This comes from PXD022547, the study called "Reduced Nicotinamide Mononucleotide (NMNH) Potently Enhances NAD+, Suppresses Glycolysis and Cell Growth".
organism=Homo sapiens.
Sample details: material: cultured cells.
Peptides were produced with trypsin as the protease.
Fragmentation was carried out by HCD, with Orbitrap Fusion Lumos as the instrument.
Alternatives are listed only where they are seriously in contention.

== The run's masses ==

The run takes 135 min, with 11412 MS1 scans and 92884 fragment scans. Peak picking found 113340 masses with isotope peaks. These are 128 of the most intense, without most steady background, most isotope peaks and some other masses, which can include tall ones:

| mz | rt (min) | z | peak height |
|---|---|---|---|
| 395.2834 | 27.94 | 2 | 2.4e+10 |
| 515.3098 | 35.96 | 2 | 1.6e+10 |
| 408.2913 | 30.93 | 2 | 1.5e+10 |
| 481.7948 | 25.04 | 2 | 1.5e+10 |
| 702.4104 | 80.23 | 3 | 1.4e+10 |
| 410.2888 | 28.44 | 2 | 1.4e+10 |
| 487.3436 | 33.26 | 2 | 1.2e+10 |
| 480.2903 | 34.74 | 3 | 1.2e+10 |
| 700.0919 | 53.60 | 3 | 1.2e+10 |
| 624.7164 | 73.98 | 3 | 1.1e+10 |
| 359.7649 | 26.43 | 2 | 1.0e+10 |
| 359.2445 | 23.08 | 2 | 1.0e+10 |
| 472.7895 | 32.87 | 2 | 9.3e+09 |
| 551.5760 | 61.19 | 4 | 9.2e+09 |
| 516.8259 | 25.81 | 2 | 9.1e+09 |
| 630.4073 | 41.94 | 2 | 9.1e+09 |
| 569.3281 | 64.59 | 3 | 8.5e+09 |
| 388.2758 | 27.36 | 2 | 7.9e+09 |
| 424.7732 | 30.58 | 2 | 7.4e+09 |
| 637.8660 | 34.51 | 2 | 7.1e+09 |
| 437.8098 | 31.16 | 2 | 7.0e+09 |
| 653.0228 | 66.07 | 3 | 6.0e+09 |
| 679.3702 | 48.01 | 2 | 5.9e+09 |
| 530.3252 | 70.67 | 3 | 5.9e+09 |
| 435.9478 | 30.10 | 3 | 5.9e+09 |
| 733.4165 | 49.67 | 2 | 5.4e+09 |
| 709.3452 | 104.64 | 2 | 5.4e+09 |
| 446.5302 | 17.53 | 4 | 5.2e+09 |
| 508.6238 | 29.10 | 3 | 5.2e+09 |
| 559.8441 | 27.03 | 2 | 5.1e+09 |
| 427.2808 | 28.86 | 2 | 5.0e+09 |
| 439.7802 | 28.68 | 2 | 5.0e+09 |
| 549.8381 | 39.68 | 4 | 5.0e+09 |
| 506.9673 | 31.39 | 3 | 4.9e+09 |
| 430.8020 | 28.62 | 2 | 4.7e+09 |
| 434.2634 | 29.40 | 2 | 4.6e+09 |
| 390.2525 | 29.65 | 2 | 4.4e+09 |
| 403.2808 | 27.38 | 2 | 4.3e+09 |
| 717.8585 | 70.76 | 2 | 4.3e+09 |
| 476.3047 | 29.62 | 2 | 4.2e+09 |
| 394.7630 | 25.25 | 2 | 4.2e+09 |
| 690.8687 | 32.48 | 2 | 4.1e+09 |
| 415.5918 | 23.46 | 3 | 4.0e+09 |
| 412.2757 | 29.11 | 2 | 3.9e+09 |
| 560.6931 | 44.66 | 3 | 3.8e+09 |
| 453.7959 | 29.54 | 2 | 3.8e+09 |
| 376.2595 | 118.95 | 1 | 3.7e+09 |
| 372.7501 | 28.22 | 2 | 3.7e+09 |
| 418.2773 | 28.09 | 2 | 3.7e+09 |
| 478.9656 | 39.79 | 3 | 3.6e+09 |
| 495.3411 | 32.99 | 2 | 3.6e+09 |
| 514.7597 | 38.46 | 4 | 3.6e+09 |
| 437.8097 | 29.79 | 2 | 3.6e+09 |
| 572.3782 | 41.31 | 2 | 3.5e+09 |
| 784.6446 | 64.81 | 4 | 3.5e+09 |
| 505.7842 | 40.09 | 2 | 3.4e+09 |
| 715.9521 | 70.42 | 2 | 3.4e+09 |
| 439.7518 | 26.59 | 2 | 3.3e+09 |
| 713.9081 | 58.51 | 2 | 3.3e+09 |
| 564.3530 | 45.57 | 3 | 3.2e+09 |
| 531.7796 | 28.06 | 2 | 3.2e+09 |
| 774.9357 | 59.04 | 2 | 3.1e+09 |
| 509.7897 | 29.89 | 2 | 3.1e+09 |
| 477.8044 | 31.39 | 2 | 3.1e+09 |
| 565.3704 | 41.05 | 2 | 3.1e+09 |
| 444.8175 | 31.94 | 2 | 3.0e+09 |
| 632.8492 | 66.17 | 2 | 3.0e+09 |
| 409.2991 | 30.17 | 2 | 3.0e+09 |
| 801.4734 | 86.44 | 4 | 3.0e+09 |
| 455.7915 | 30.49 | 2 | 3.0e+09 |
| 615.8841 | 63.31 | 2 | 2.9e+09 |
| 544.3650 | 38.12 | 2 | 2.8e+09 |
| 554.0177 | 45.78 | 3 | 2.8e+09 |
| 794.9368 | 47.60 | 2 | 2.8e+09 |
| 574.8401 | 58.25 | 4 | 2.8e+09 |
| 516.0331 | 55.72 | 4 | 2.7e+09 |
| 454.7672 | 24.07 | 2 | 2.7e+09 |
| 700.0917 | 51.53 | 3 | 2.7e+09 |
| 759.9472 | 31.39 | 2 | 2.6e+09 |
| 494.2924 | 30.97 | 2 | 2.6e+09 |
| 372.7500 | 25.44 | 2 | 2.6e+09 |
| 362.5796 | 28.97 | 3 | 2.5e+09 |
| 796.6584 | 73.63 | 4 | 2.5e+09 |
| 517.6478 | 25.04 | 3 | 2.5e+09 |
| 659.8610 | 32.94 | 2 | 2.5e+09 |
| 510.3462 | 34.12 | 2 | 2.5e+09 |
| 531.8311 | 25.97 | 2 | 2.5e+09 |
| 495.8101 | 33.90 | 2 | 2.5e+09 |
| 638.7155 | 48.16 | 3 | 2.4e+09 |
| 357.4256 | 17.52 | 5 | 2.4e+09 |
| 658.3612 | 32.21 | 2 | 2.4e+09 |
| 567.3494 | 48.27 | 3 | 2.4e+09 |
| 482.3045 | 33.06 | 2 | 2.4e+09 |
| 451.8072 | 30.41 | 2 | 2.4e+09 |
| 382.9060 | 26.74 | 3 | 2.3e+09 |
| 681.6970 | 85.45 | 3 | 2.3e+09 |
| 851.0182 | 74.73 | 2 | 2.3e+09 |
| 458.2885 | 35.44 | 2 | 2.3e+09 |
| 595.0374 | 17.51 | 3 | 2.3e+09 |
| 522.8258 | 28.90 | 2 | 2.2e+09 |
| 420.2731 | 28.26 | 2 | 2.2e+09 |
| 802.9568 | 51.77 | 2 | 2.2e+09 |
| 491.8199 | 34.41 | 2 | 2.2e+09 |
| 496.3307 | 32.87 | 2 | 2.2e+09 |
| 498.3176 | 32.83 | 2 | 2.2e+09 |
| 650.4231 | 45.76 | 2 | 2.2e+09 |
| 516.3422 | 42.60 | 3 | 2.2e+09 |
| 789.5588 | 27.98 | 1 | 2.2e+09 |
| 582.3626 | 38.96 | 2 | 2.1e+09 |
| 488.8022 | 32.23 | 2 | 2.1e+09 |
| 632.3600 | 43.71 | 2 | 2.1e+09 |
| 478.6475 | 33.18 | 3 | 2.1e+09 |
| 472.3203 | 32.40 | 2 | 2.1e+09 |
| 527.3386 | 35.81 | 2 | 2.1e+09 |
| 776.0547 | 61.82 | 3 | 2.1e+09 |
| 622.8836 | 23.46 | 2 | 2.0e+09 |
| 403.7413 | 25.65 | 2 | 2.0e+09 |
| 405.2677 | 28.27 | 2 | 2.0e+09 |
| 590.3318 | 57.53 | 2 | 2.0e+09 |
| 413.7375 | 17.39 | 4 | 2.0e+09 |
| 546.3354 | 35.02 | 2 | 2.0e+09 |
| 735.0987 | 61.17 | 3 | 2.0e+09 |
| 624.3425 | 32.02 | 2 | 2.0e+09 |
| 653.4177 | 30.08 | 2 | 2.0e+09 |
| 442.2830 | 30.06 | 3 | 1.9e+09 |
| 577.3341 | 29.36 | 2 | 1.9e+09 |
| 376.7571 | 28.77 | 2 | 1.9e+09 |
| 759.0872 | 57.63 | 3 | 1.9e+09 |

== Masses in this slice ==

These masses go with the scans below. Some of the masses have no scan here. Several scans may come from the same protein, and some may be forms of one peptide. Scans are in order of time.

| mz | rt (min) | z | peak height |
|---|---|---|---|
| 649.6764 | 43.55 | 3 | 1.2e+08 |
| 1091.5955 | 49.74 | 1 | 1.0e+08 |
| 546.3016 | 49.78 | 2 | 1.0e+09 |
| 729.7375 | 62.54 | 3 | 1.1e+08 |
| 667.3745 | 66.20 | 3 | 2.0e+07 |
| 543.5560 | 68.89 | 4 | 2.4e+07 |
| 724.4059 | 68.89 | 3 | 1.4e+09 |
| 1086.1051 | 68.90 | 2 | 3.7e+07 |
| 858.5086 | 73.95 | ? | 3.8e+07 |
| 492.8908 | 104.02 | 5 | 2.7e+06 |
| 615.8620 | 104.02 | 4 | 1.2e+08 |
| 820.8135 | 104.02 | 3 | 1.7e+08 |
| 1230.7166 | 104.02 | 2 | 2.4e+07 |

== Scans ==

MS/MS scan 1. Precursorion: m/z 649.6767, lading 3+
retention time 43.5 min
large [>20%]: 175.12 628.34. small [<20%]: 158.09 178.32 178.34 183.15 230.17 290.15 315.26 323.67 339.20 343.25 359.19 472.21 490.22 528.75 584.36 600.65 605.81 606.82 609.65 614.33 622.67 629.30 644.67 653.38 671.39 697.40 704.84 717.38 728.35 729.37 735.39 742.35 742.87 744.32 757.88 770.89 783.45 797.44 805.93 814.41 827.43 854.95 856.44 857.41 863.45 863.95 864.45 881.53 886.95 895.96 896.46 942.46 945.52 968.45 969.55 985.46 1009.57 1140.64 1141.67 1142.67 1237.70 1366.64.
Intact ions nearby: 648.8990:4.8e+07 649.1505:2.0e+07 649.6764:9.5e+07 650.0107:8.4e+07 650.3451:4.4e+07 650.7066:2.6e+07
Candidate: (tmt)-IM(ox)GTSPLQIDRAEDR
How sure: confident
Alternatives: -
Source protein: Carbamoyl-phosphate synthase [ammonia], mitochondrial (CPS1, P31327)
Annotation: 158.09 -> y1-NH3; 175.12 -> y1; 230.17 -> intact tag; 290.15 -> y2; 315.26 -> a1; 323.67 -> y5 2+; 339.20 -> int PLQ; 343.25 -> b1; 472.21 -> y4-H2O; 490.22 -> y4; 584.36 -> b4-CH4SO; 606.82 -> y10 2+; 628.34 -> precursor-CH4SO 3+; 629.30 -> y5-NH3; 671.39 -> b5-CH4SO; 717.38 -> b5-H2O; 729.37 -> y13 2+; 735.39 -> b5; 744.32 -> y6-NH3; 857.41 -> y7-NH3; 881.53 -> b7-CH4SO; 886.95 -> b14 2+; 985.46 -> y8-NH3; 1237.70 -> b10-CH4SO

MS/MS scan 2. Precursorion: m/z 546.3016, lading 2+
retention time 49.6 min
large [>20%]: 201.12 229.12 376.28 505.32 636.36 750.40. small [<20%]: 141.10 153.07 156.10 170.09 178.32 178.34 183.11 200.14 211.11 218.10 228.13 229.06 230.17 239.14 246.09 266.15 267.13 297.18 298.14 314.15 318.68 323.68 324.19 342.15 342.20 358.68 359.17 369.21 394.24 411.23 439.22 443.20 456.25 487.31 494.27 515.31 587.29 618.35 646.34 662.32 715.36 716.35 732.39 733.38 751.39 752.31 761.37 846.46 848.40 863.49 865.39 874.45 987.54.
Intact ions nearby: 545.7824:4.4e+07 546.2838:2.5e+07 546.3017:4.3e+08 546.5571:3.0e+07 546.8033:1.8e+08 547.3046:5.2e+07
Candidate: DILNMEK(tmt)
How sure: confident
Alternatives: -
Source protein: Carbamoyl-phosphate synthase [ammonia], mitochondrial (CPS1, P31327)
Annotation: 200.14 -> int LN-CO; 201.12 -> a2; 211.11 -> b2-H2O; 218.10 -> int NM-CO; 228.13 -> int LN; 229.12 -> b2; 230.17 -> intact tag; 246.09 -> int NM; 324.19 -> b3-H2O; 342.20 -> b3; 359.17 -> int LNM; 376.28 -> y1; 439.22 -> b4-NH3; 456.25 -> b4; 487.31 -> y2-H2O; 505.32 -> y2; 587.29 -> b5; 618.35 -> y3-H2O; 636.36 -> y3; 732.39 -> y4-H2O; 733.38 -> y4-NH3; 750.40 -> y4; 846.46 -> y5-NH3; 863.49 -> y5

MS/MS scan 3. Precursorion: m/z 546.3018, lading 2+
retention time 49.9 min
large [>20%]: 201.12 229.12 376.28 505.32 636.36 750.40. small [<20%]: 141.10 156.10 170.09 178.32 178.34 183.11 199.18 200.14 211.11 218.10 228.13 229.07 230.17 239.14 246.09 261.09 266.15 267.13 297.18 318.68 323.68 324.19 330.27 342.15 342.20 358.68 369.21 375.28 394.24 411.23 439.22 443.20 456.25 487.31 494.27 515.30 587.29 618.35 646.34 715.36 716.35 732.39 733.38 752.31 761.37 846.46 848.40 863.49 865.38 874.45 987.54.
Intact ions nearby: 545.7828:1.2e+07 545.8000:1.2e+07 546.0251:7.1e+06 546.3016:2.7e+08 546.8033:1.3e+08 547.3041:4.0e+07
Same precursor as scan 2 and at about the same time. Shared peaks include scan 2's b3, b4, b5, y1, y2, y3, y4 and y5.
Candidate: DILNMEK(tmt)
How sure: confident
Alternatives: -
Source protein: Carbamoyl-phosphate synthase [ammonia], mitochondrial (CPS1, P31327)
Annotation: 200.14 -> int LN-CO; 201.12 -> a2; 211.11 -> b2-H2O; 218.10 -> int NM-CO; 228.13 -> int LN; 229.12 -> b2; 230.17 -> intact tag; 246.09 -> int NM; 261.09 -> int ME; 324.19 -> b3-H2O; 342.20 -> b3; 376.28 -> y1; 439.22 -> b4-NH3; 456.25 -> b4; 487.31 -> y2-H2O; 505.32 -> y2; 587.29 -> b5; 618.35 -> y3-H2O; 636.36 -> y3; 732.39 -> y4-H2O; 733.38 -> y4-NH3; 750.40 -> y4; 846.46 -> y5-NH3; 863.49 -> y5

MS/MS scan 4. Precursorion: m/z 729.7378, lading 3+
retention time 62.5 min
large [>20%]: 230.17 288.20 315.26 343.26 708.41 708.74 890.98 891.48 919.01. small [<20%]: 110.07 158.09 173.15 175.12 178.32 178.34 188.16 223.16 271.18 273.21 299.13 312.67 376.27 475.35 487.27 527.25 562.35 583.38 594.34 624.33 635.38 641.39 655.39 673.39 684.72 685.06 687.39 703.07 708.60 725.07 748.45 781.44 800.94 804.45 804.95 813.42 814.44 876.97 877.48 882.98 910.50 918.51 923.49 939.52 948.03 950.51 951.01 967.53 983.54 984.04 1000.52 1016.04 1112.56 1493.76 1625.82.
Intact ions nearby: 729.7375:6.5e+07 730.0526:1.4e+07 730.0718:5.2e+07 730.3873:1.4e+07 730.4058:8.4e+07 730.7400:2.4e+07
Candidate: (tmt)-LPM(ox)NK(tmt)EWPSNLDLR
How sure: fairly confident
Alternatives: -
Source protein: Carbamoyl-phosphate synthase [ammonia], mitochondrial (CPS1, P31327)
Annotation: 158.09 -> y1-NH3; 175.12 -> y1; 230.17 -> intact tag; 271.18 -> y2-NH3; 288.20 -> y2; 299.13 -> int PSN; 315.26 -> a1; 343.26 -> b1; 527.25 -> int PSNLD; 594.34 -> b6 2+; 673.39 -> int K(tmt)EW; 687.39 -> b7 2+; 708.41 -> precursor-CH4SO 3+; 800.94 -> y11 2+; 814.44 -> y7; 950.51 -> b12 2+; 951.01 -> b12 2+ isotope; 1000.52 -> y8

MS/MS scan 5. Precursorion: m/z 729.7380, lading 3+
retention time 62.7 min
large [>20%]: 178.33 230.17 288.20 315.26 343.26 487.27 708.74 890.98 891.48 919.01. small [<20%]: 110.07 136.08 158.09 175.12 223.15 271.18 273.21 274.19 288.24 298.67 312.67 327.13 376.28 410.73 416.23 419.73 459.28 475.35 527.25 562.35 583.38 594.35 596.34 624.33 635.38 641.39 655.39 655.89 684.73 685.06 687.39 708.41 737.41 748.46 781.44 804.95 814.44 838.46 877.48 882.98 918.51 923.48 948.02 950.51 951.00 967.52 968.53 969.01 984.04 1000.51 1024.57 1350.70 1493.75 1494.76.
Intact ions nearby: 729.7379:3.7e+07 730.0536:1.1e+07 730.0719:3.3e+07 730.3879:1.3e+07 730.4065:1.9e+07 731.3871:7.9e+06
Same precursor as scan 4 and at about the same time. Recurring here: that scan's b1, b6 2+, b7 2+, b12 2+, y1, y2 and y7.
Candidate: (tmt)-LPM(ox)NK(tmt)EWPSNLDLR
How sure: fairly confident
Alternatives: -
Source protein: Carbamoyl-phosphate synthase [ammonia], mitochondrial (CPS1, P31327)
Annotation: 158.09 -> y1-NH3; 175.12 -> y1; 230.17 -> intact tag; 271.18 -> y2-NH3; 288.20 -> y2; 315.26 -> a1; 343.26 -> b1; 527.25 -> int PSNLD; 594.35 -> b6 2+; 687.39 -> b7 2+; 708.41 -> precursor-CH4SO 3+; 814.44 -> y7; 950.51 -> b12 2+

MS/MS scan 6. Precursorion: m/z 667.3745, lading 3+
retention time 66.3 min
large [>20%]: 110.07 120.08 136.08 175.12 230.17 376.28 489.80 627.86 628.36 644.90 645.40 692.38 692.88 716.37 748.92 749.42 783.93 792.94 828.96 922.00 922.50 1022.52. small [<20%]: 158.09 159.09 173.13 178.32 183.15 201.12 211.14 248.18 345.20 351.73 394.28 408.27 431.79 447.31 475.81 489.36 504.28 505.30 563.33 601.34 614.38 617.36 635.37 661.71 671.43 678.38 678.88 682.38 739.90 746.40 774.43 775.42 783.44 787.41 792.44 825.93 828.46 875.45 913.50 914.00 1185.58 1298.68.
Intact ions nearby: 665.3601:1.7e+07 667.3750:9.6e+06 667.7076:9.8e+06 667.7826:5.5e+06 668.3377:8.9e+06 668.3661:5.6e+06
Candidate: (tmt)-DK(tmt)LYFEELSLER
How sure: confident
Alternatives: -
Source protein: Carbamoyl-phosphate synthase [ammonia], mitochondrial (CPS1, P31327)
Annotation: 120.08 -> imm. F; 136.08 -> imm. Y; 158.09 -> y1-NH3; 175.12 -> y1; 230.17 -> intact tag; 345.20 -> b1; 351.73 -> b2 2+; 408.27 -> b3 2+; 489.80 -> b4 2+; 504.28 -> y4; 563.33 -> b5 2+; 617.36 -> y5; 627.86 -> b6 2+; 628.36 -> b6 2+ isotope; 661.71 -> precursor-NH3 3+; 692.38 -> b7 2+; 692.88 -> b7 2+ isotope; 746.40 -> y6; 748.92 -> b8 2+; 749.42 -> b8 2+ isotope; 783.44 -> b9-H2O 2+; 783.93 -> b9-NH3 2+; 792.44 -> b9 2+; 828.46 -> y11 2+; 828.96 -> y11 2+ isotope; 875.45 -> y7; 913.50 -> b11 2+; 914.00 -> b11 2+ isotope; 1022.52 -> y8; 1185.58 -> y9; 1298.68 -> y10

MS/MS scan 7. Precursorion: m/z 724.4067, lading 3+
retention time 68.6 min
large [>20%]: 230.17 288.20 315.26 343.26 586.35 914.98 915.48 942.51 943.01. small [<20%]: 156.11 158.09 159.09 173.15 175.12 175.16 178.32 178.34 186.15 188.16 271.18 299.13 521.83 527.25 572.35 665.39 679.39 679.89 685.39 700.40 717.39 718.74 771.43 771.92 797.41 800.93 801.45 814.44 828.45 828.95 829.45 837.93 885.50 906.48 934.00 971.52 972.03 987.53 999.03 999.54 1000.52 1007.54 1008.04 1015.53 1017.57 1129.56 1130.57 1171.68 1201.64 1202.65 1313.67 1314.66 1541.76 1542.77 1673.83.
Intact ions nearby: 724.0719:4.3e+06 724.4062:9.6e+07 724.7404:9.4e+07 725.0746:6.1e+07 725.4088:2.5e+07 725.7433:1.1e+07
Relative to scan 4, the neutral mass is about 15.99 Da lighter. Shared peaks include that scan's b1, y1, y2, y7, y8 and y11 2+. Shifted by that mass, divided by the ion's charge: scan 4's b6 2+ to 586.35, b7 2+ to 679.39, b12 2+ to 942.51.
Candidate: (tmt)-LPMNK(tmt)EWPSNLDLR
How sure: confident
Alternatives: -
Source protein: Carbamoyl-phosphate synthase [ammonia], mitochondrial (CPS1, P31327)
Annotation: 158.09 -> y1-NH3; 159.09 -> imm. W; 175.12 -> y1; 230.17 -> intact tag; 271.18 -> y2-NH3; 288.20 -> y2; 299.13 -> int PSN; 315.26 -> a1; 343.26 -> b1; 521.83 -> b5 2+; 527.25 -> int PSNLD; 586.35 -> b6 2+; 679.39 -> b7 2+; 679.89 -> b7 2+ isotope; 685.39 -> b4; 717.39 -> y6; 718.74 -> precursor-NH3 3+; 771.43 -> b9 2+; 771.92 -> b9 2+ isotope; 797.41 -> y7-NH3; 800.93 -> y11 2+; 814.44 -> y7; 828.45 -> b10 2+; 828.95 -> b10 2+ isotope; 829.45 -> int PMNK(tmt)E; 906.48 -> y13-NH3 2+; 914.98 -> y13 2+; 915.48 -> y13 2+ isotope; 934.00 -> b12-NH3 2+; 942.51 -> b12 2+; 943.01 -> b12 2+ isotope; 1000.52 -> y8; 1129.56 -> y9; 1130.57 -> y9 isotope; 1171.68 -> b6

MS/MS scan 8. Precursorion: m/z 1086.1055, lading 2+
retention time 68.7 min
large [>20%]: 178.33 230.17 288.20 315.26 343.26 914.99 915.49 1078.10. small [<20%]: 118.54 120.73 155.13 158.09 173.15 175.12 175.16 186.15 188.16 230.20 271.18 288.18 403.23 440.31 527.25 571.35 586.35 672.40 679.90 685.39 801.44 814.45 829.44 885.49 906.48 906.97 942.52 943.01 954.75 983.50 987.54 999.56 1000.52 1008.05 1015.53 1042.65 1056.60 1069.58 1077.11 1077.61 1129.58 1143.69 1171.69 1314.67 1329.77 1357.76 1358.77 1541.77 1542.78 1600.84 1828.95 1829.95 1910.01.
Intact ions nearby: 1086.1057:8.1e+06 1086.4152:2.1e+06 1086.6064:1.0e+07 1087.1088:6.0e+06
Same neutral mass as scan 7, at another charge and at about the same time. Shared peaks include scan 7's b6, b12 2+, y1, y2, y7, y8, y9 and y13 2+.
Candidate: (tmt)-LPMNK(tmt)EWPSNLDLR
How sure: confident
Alternatives: -
Source protein: Carbamoyl-phosphate synthase [ammonia], mitochondrial (CPS1, P31327)
Annotation: 158.09 -> y1-NH3; 175.12 -> y1; 230.17 -> intact tag; 271.18 -> y2-NH3; 288.20 -> y2; 315.26 -> a1; 343.26 -> b1; 403.23 -> y3; 440.31 -> b2; 527.25 -> int PSNLD; 571.35 -> b3; 685.39 -> b4; 814.45 -> y7; 829.44 -> int PMNK(tmt)E; 906.48 -> y13-NH3 2+; 914.99 -> y13 2+; 942.52 -> b12 2+; 983.50 -> y8-NH3; 1000.52 -> y8; 1015.53 -> int PMNK(tmt)EW; 1042.65 -> b5; 1077.11 -> precursor-H2O 2+; 1077.61 -> precursor-NH3 2+; 1129.58 -> y9; 1143.69 -> a6; 1171.69 -> b6; 1357.76 -> b7; 1358.77 -> b7 isotope; 1600.84 -> y11; 1828.95 -> y13

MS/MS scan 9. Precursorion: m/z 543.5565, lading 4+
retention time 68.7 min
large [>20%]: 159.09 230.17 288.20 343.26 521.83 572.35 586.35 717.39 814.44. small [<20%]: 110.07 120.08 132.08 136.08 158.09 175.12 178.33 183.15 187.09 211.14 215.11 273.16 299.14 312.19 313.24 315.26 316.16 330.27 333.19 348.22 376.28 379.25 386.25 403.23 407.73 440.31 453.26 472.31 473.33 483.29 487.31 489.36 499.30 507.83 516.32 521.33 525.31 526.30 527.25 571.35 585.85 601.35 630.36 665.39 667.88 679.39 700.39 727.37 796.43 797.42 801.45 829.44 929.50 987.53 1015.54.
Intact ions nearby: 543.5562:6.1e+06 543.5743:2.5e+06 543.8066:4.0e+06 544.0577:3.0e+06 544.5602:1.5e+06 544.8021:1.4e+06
The same neutral mass as scan 8, at another charge and at about the same time. Shared peaks include that scan's b1, b2, b3, y1, y2, y3 and y7.
Candidate: (tmt)-LPMNK(tmt)EWPSNLDLR
How sure: confident
Alternatives: -
Source protein: Carbamoyl-phosphate synthase [ammonia], mitochondrial (CPS1, P31327)
Annotation: 158.09 -> y1-NH3; 159.09 -> imm. W; 175.12 -> y1; 230.17 -> intact tag; 288.20 -> y2; 299.14 -> int PSN; 315.26 -> a1; 343.26 -> b1; 403.23 -> y3; 407.73 -> y7 2+; 440.31 -> b2; 472.31 -> int NK(tmt); 487.31 -> int K(tmt)E; 516.32 -> y4; 521.83 -> b5 2+; 527.25 -> int PSNLD; 571.35 -> b3; 586.35 -> b6 2+; 601.35 -> int NK(tmt)E; 630.36 -> y5; 679.39 -> b7 2+; 717.39 -> y6; 796.43 -> y7-H2O; 797.42 -> y7-NH3; 814.44 -> y7; 829.44 -> int PMNK(tmt)E

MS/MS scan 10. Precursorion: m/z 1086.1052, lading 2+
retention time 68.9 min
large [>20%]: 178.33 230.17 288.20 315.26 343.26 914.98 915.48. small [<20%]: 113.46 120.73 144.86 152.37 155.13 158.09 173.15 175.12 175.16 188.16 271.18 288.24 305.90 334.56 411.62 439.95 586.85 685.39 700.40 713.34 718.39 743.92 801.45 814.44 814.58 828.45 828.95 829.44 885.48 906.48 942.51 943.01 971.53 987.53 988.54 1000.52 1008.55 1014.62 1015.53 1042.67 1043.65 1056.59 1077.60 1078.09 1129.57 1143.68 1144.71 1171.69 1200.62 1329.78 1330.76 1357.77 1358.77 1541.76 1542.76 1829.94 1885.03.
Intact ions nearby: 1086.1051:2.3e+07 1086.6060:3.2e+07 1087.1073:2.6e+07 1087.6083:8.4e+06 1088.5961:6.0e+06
The same precursor as scan 8 and at about the same time. The peaks in common include that scan's b7, b12 2+, y1, y2, y7, y8, y9 and y13 2+.
Candidate: (tmt)-LPMNK(tmt)EWPSNLDLR
How sure: confident
Alternatives: -
Source protein: Carbamoyl-phosphate synthase [ammonia], mitochondrial (CPS1, P31327)
Annotation: 158.09 -> y1-NH3; 175.12 -> y1; 230.17 -> intact tag; 271.18 -> y2-NH3; 288.20 -> y2; 315.26 -> a1; 343.26 -> b1; 685.39 -> b4; 743.92 -> y10 2+; 814.44 -> y7; 828.45 -> b10 2+; 828.95 -> b10 2+ isotope; 914.98 -> y13 2+; 942.51 -> b12 2+; 943.01 -> b12 2+ isotope; 1000.52 -> y8; 1015.53 -> int PMNK(tmt)EW; 1077.60 -> precursor-NH3 2+; 1078.09 -> precursor-NH3 2+ isotope; 1129.57 -> y9; 1171.69 -> b6; 1329.78 -> a7; 1357.77 -> b7; 1358.77 -> b7 isotope

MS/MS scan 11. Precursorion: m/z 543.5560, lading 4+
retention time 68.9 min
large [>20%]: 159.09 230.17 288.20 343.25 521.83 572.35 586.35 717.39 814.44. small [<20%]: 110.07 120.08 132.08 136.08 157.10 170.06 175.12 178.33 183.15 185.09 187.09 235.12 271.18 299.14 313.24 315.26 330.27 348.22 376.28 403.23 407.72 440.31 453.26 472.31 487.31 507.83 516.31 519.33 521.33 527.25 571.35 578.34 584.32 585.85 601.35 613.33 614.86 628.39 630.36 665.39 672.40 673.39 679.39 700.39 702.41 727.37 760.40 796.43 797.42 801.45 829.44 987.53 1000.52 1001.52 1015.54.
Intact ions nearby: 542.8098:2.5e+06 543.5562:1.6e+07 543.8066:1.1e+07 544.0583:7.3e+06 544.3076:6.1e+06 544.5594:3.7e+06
Same neutral mass as scan 10, in a different charge state and at about the same time. Recurring here: that scan's b1, y1, y2, y7 and y8.
Candidate: (tmt)-LPMNK(tmt)EWPSNLDLR
How sure: confident
Alternatives: -
Source protein: Carbamoyl-phosphate synthase [ammonia], mitochondrial (CPS1, P31327)
Annotation: 157.10 -> int PS-CO; 159.09 -> imm. W; 175.12 -> y1; 185.09 -> int PS; 230.17 -> intact tag; 271.18 -> y2-NH3; 288.20 -> y2; 299.14 -> int PSN; 315.26 -> a1; 343.25 -> b1; 403.23 -> y3; 407.72 -> y7 2+; 440.31 -> b2; 472.31 -> int NK(tmt); 487.31 -> int K(tmt)E; 516.31 -> y4; 521.83 -> b5 2+; 527.25 -> int PSNLD; 571.35 -> b3; 586.35 -> b6 2+; 601.35 -> int NK(tmt)E; 613.33 -> y5-NH3; 630.36 -> y5; 679.39 -> b7 2+; 717.39 -> y6; 796.43 -> y7-H2O; 797.42 -> y7-NH3; 814.44 -> y7; 829.44 -> int PMNK(tmt)E; 1000.52 -> y8; 1001.52 -> y8 isotope

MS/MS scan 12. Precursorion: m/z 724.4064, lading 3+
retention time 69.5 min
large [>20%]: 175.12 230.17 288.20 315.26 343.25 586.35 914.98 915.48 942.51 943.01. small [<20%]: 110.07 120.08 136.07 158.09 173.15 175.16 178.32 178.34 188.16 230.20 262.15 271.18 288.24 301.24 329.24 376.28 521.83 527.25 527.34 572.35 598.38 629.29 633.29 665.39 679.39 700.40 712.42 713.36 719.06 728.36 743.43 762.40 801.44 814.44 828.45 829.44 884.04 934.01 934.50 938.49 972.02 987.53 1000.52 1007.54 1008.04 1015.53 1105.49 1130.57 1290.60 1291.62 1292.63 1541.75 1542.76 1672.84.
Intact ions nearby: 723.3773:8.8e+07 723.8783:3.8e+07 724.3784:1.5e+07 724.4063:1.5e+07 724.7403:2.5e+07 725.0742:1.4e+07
The same neutral mass as scan 9, in a different charge state. Shared peaks include scan 9's b1, b5 2+, b6 2+, b7 2+, y1, y2 and y7.
Candidate: (tmt)-LPMNK(tmt)EWPSNLDLR
How sure: confident
Alternatives: -
Source protein: Carbamoyl-phosphate synthase [ammonia], mitochondrial (CPS1, P31327)
Annotation: 158.09 -> y1-NH3; 175.12 -> y1; 230.17 -> intact tag; 271.18 -> y2-NH3; 288.20 -> y2; 315.26 -> a1; 343.25 -> b1; 521.83 -> b5 2+; 527.25 -> int PSNLD; 586.35 -> b6 2+; 679.39 -> b7 2+; 700.40 -> int PMNK(tmt); 814.44 -> y7; 828.45 -> b10 2+; 829.44 -> int PMNK(tmt)E; 914.98 -> y13 2+; 915.48 -> y13 2+ isotope; 942.51 -> b12 2+; 943.01 -> b12 2+ isotope; 1000.52 -> y8; 1015.53 -> int PMNK(tmt)EW

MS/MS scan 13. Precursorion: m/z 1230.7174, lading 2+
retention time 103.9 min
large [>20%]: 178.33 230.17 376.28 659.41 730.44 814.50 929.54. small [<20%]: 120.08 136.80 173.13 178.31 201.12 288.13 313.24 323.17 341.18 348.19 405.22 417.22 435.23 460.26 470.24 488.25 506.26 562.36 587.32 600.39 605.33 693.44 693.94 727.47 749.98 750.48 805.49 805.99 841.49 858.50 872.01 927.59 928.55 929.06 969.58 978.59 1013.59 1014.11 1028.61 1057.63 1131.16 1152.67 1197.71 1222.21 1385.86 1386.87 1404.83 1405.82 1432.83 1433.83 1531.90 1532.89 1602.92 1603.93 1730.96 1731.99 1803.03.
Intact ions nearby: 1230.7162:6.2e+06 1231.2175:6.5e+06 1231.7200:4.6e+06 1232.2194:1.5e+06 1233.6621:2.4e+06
Candidate: SIFSAVLDELK(tmt)VAQAPWK(tmt)
How sure: confident
Alternatives: -
Source protein: Carbamoyl-phosphate synthase [ammonia], mitochondrial (CPS1, P31327)
Annotation: 120.08 -> imm. F; 173.13 -> a2; 201.12 -> b2; 230.17 -> intact tag; 348.19 -> b3; 376.28 -> y1; 417.22 -> b4-H2O; 435.23 -> b4; 488.25 -> b5-H2O; 506.26 -> b5; 562.36 -> y2; 587.32 -> b6-H2O; 600.39 -> int ELK(tmt); 605.33 -> b6; 659.41 -> y3; 730.44 -> y4; 749.98 -> y9 2+; 805.49 -> y10-H2O 2+; 805.99 -> y10-NH3 2+; 814.50 -> y10 2+; 841.49 -> y5-NH3; 858.50 -> y5; 872.01 -> y11 2+; 928.55 -> y12 2+; 929.06 -> y12 2+ isotope; 929.54 -> y6; 969.58 -> y13-NH3 2+; 1013.59 -> y14 2+; 1028.61 -> y7; 1222.21 -> precursor-NH3 2+; 1385.86 -> y8; 1386.87 -> y8 isotope; 1404.83 -> a11; 1405.82 -> a11 isotope; 1432.83 -> b11; 1433.83 -> b11 isotope; 1531.90 -> b12; 1532.89 -> b12 isotope; 1602.92 -> b13; 1603.93 -> b13 isotope; 1730.96 -> b14

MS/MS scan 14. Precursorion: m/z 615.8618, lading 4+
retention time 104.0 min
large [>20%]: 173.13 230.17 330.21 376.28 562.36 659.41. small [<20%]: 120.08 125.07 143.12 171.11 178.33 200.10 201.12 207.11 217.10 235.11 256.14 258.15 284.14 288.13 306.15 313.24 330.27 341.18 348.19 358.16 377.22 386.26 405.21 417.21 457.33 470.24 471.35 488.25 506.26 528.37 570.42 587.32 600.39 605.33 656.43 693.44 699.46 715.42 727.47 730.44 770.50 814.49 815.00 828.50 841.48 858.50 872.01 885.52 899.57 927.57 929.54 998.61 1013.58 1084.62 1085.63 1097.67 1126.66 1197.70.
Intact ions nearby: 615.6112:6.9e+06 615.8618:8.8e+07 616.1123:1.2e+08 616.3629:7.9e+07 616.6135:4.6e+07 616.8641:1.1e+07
Same neutral mass as scan 13, at another charge and at about the same time. Shared peaks include scan 13's b6, y1, y2, y3, y4, y5, y6 and y11 2+.
Candidate: SIFSAVLDELK(tmt)VAQAPWK(tmt)
How sure: confident
Alternatives: -
Source protein: Carbamoyl-phosphate synthase [ammonia], mitochondrial (CPS1, P31327)
Annotation: 120.08 -> imm. F; 143.12 -> int AV-CO; 171.11 -> int AV; 173.13 -> a2; 200.10 -> int AQ; 201.12 -> b2; 207.11 -> int FS-CO; 217.10 -> int FS-H2O; 230.17 -> intact tag; 235.11 -> int FS; 256.14 -> int PW-CO; 258.15 -> int SAV; 284.14 -> int PW; 288.13 -> int FSA-H2O; 306.15 -> int FSA; 330.21 -> y3 2+; 348.19 -> b3; 358.16 -> int LDE; 376.28 -> y1; 405.21 -> int FSAV; 417.21 -> b4-H2O; 457.33 -> int K(tmt)V; 471.35 -> int LK(tmt); 488.25 -> b5-H2O; 506.26 -> b5; 528.37 -> int K(tmt)VA; 562.36 -> y2; 570.42 -> int LK(tmt)V; 587.32 -> b6-H2O; 600.39 -> int ELK(tmt); 605.33 -> b6; 656.43 -> int K(tmt)VAQ; 659.41 -> y3; 693.44 -> y8 2+; 699.46 -> int ELK(tmt)V; 715.42 -> int DELK(tmt); 730.44 -> y4; 841.48 -> y5-NH3; 858.50 -> y5; 872.01 -> y11 2+; 929.54 -> y6

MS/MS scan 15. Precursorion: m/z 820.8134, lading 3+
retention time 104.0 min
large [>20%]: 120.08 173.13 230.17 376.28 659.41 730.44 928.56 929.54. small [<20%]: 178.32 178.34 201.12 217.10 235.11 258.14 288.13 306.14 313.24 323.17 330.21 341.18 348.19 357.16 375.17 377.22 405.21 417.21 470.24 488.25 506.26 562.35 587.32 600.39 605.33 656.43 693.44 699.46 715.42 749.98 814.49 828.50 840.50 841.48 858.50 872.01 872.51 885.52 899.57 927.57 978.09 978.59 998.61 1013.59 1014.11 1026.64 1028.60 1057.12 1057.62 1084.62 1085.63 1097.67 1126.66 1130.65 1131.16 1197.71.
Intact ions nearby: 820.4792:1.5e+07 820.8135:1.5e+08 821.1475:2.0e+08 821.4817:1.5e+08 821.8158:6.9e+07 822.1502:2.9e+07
Same neutral mass as scan 14, at another charge and at about the same time. Recurring here: that scan's y2, y3, y3 2+, y4, y5, y6, y8 2+ and y11 2+.
Candidate: SIFSAVLDELK(tmt)VAQAPWK(tmt)
How sure: confident
Alternatives: -
Source protein: Carbamoyl-phosphate synthase [ammonia], mitochondrial (CPS1, P31327)
Annotation: 120.08 -> imm. F; 173.13 -> a2; 201.12 -> b2; 217.10 -> int FS-H2O; 230.17 -> intact tag; 235.11 -> int FS; 258.14 -> int SAV; 288.13 -> int FSA-H2O; 306.14 -> int FSA; 330.21 -> y3 2+; 348.19 -> b3; 376.28 -> y1; 405.21 -> int FSAV; 417.21 -> b4-H2O; 488.25 -> b5-H2O; 506.26 -> b5; 562.35 -> y2; 587.32 -> b6-H2O; 600.39 -> int ELK(tmt); 605.33 -> b6; 656.43 -> int K(tmt)VAQ; 659.41 -> y3; 693.44 -> y8 2+; 699.46 -> int ELK(tmt)V; 715.42 -> int DELK(tmt); 730.44 -> y4; 749.98 -> y9 2+; 814.49 -> y10 2+; 841.48 -> y5-NH3; 858.50 -> y5; 872.01 -> y11 2+; 872.51 -> y11 2+ isotope; 928.56 -> y12 2+; 929.54 -> y6; 978.09 -> y13 2+; 978.59 -> y13 2+ isotope; 1028.60 -> y7; 1057.12 -> y15 2+; 1130.65 -> y16 2+; 1131.16 -> y16 2+ isotope

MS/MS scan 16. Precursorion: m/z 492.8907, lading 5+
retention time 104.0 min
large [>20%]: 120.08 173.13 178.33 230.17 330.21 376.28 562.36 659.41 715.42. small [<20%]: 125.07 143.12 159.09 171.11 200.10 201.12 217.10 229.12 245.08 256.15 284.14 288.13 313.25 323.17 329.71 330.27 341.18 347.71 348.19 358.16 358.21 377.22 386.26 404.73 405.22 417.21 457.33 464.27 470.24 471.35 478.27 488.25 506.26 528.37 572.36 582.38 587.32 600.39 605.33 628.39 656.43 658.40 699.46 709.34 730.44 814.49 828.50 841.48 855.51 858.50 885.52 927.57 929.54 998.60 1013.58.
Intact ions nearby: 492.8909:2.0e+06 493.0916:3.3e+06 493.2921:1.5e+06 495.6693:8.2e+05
The same neutral mass as scan 14, at another charge and at about the same time. Shared peaks include scan 14's b6, y1, y2, y3, y3 2+, y4, y5 and y6.
Candidate: SIFSAVLDELK(tmt)VAQAPWK(tmt)
How sure: confident
Alternatives: -
Source protein: Carbamoyl-phosphate synthase [ammonia], mitochondrial (CPS1, P31327)
Annotation: 120.08 -> imm. F; 143.12 -> int AV-CO; 159.09 -> imm. W; 171.11 -> int AV; 173.13 -> a2; 200.10 -> int AQ; 201.12 -> b2; 229.12 -> int LD; 230.17 -> intact tag; 245.08 -> int DE; 256.15 -> int PW-CO; 284.14 -> int PW; 330.21 -> y3 2+; 348.19 -> b3; 358.16 -> int LDE; 376.28 -> y1; 417.21 -> b4-H2O; 457.33 -> int K(tmt)V; 471.35 -> int LK(tmt); 478.27 -> a5; 488.25 -> b5-H2O; 506.26 -> b5; 528.37 -> int K(tmt)VA; 562.36 -> y2; 582.38 -> int ELK(tmt)-H2O; 587.32 -> b6-H2O; 600.39 -> int ELK(tmt); 605.33 -> b6; 656.43 -> int K(tmt)VAQ; 659.41 -> y3; 699.46 -> int ELK(tmt)V; 715.42 -> int DELK(tmt); 730.44 -> y4; 841.48 -> y5-NH3; 858.50 -> y5; 929.54 -> y6

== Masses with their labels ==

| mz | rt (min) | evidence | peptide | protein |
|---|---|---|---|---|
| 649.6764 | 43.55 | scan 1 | (tmt)-IM(ox)GTSPLQIDRAEDR | CPS1 |
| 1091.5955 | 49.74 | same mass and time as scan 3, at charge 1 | DILNMEK(tmt) | CPS1 |
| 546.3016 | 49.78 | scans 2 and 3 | DILNMEK(tmt) | CPS1 |
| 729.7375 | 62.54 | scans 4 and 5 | (tmt)-LPM(ox)NK(tmt)EWPSNLDLR | CPS1 |
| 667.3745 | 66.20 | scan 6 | (tmt)-DK(tmt)LYFEELSLER | CPS1 |
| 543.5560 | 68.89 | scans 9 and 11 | (tmt)-LPMNK(tmt)EWPSNLDLR | CPS1 |
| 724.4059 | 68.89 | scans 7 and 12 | (tmt)-LPMNK(tmt)EWPSNLDLR | CPS1 |
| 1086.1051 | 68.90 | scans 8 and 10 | (tmt)-LPMNK(tmt)EWPSNLDLR | CPS1 |
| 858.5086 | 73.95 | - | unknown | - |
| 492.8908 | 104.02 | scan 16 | SIFSAVLDELK(tmt)VAQAPWK(tmt) | CPS1 |
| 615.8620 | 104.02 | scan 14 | SIFSAVLDELK(tmt)VAQAPWK(tmt) | CPS1 |
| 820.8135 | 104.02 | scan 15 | SIFSAVLDELK(tmt)VAQAPWK(tmt) | CPS1 |
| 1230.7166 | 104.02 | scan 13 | SIFSAVLDELK(tmt)VAQAPWK(tmt) | CPS1 |

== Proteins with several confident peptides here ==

- Scans 1, 2, 3, 4, 5, 6, 7, 8, 9, 10, 11, 12, 13, 14, 15 and 16: 5 peptides of Carbamoyl-phosphate synthase [ammonia], mitochondrial (CPS1, P31327). These scans cover residues 827-840, 883-889, 1028-1039 and 1075-1107 of its 1500 residues.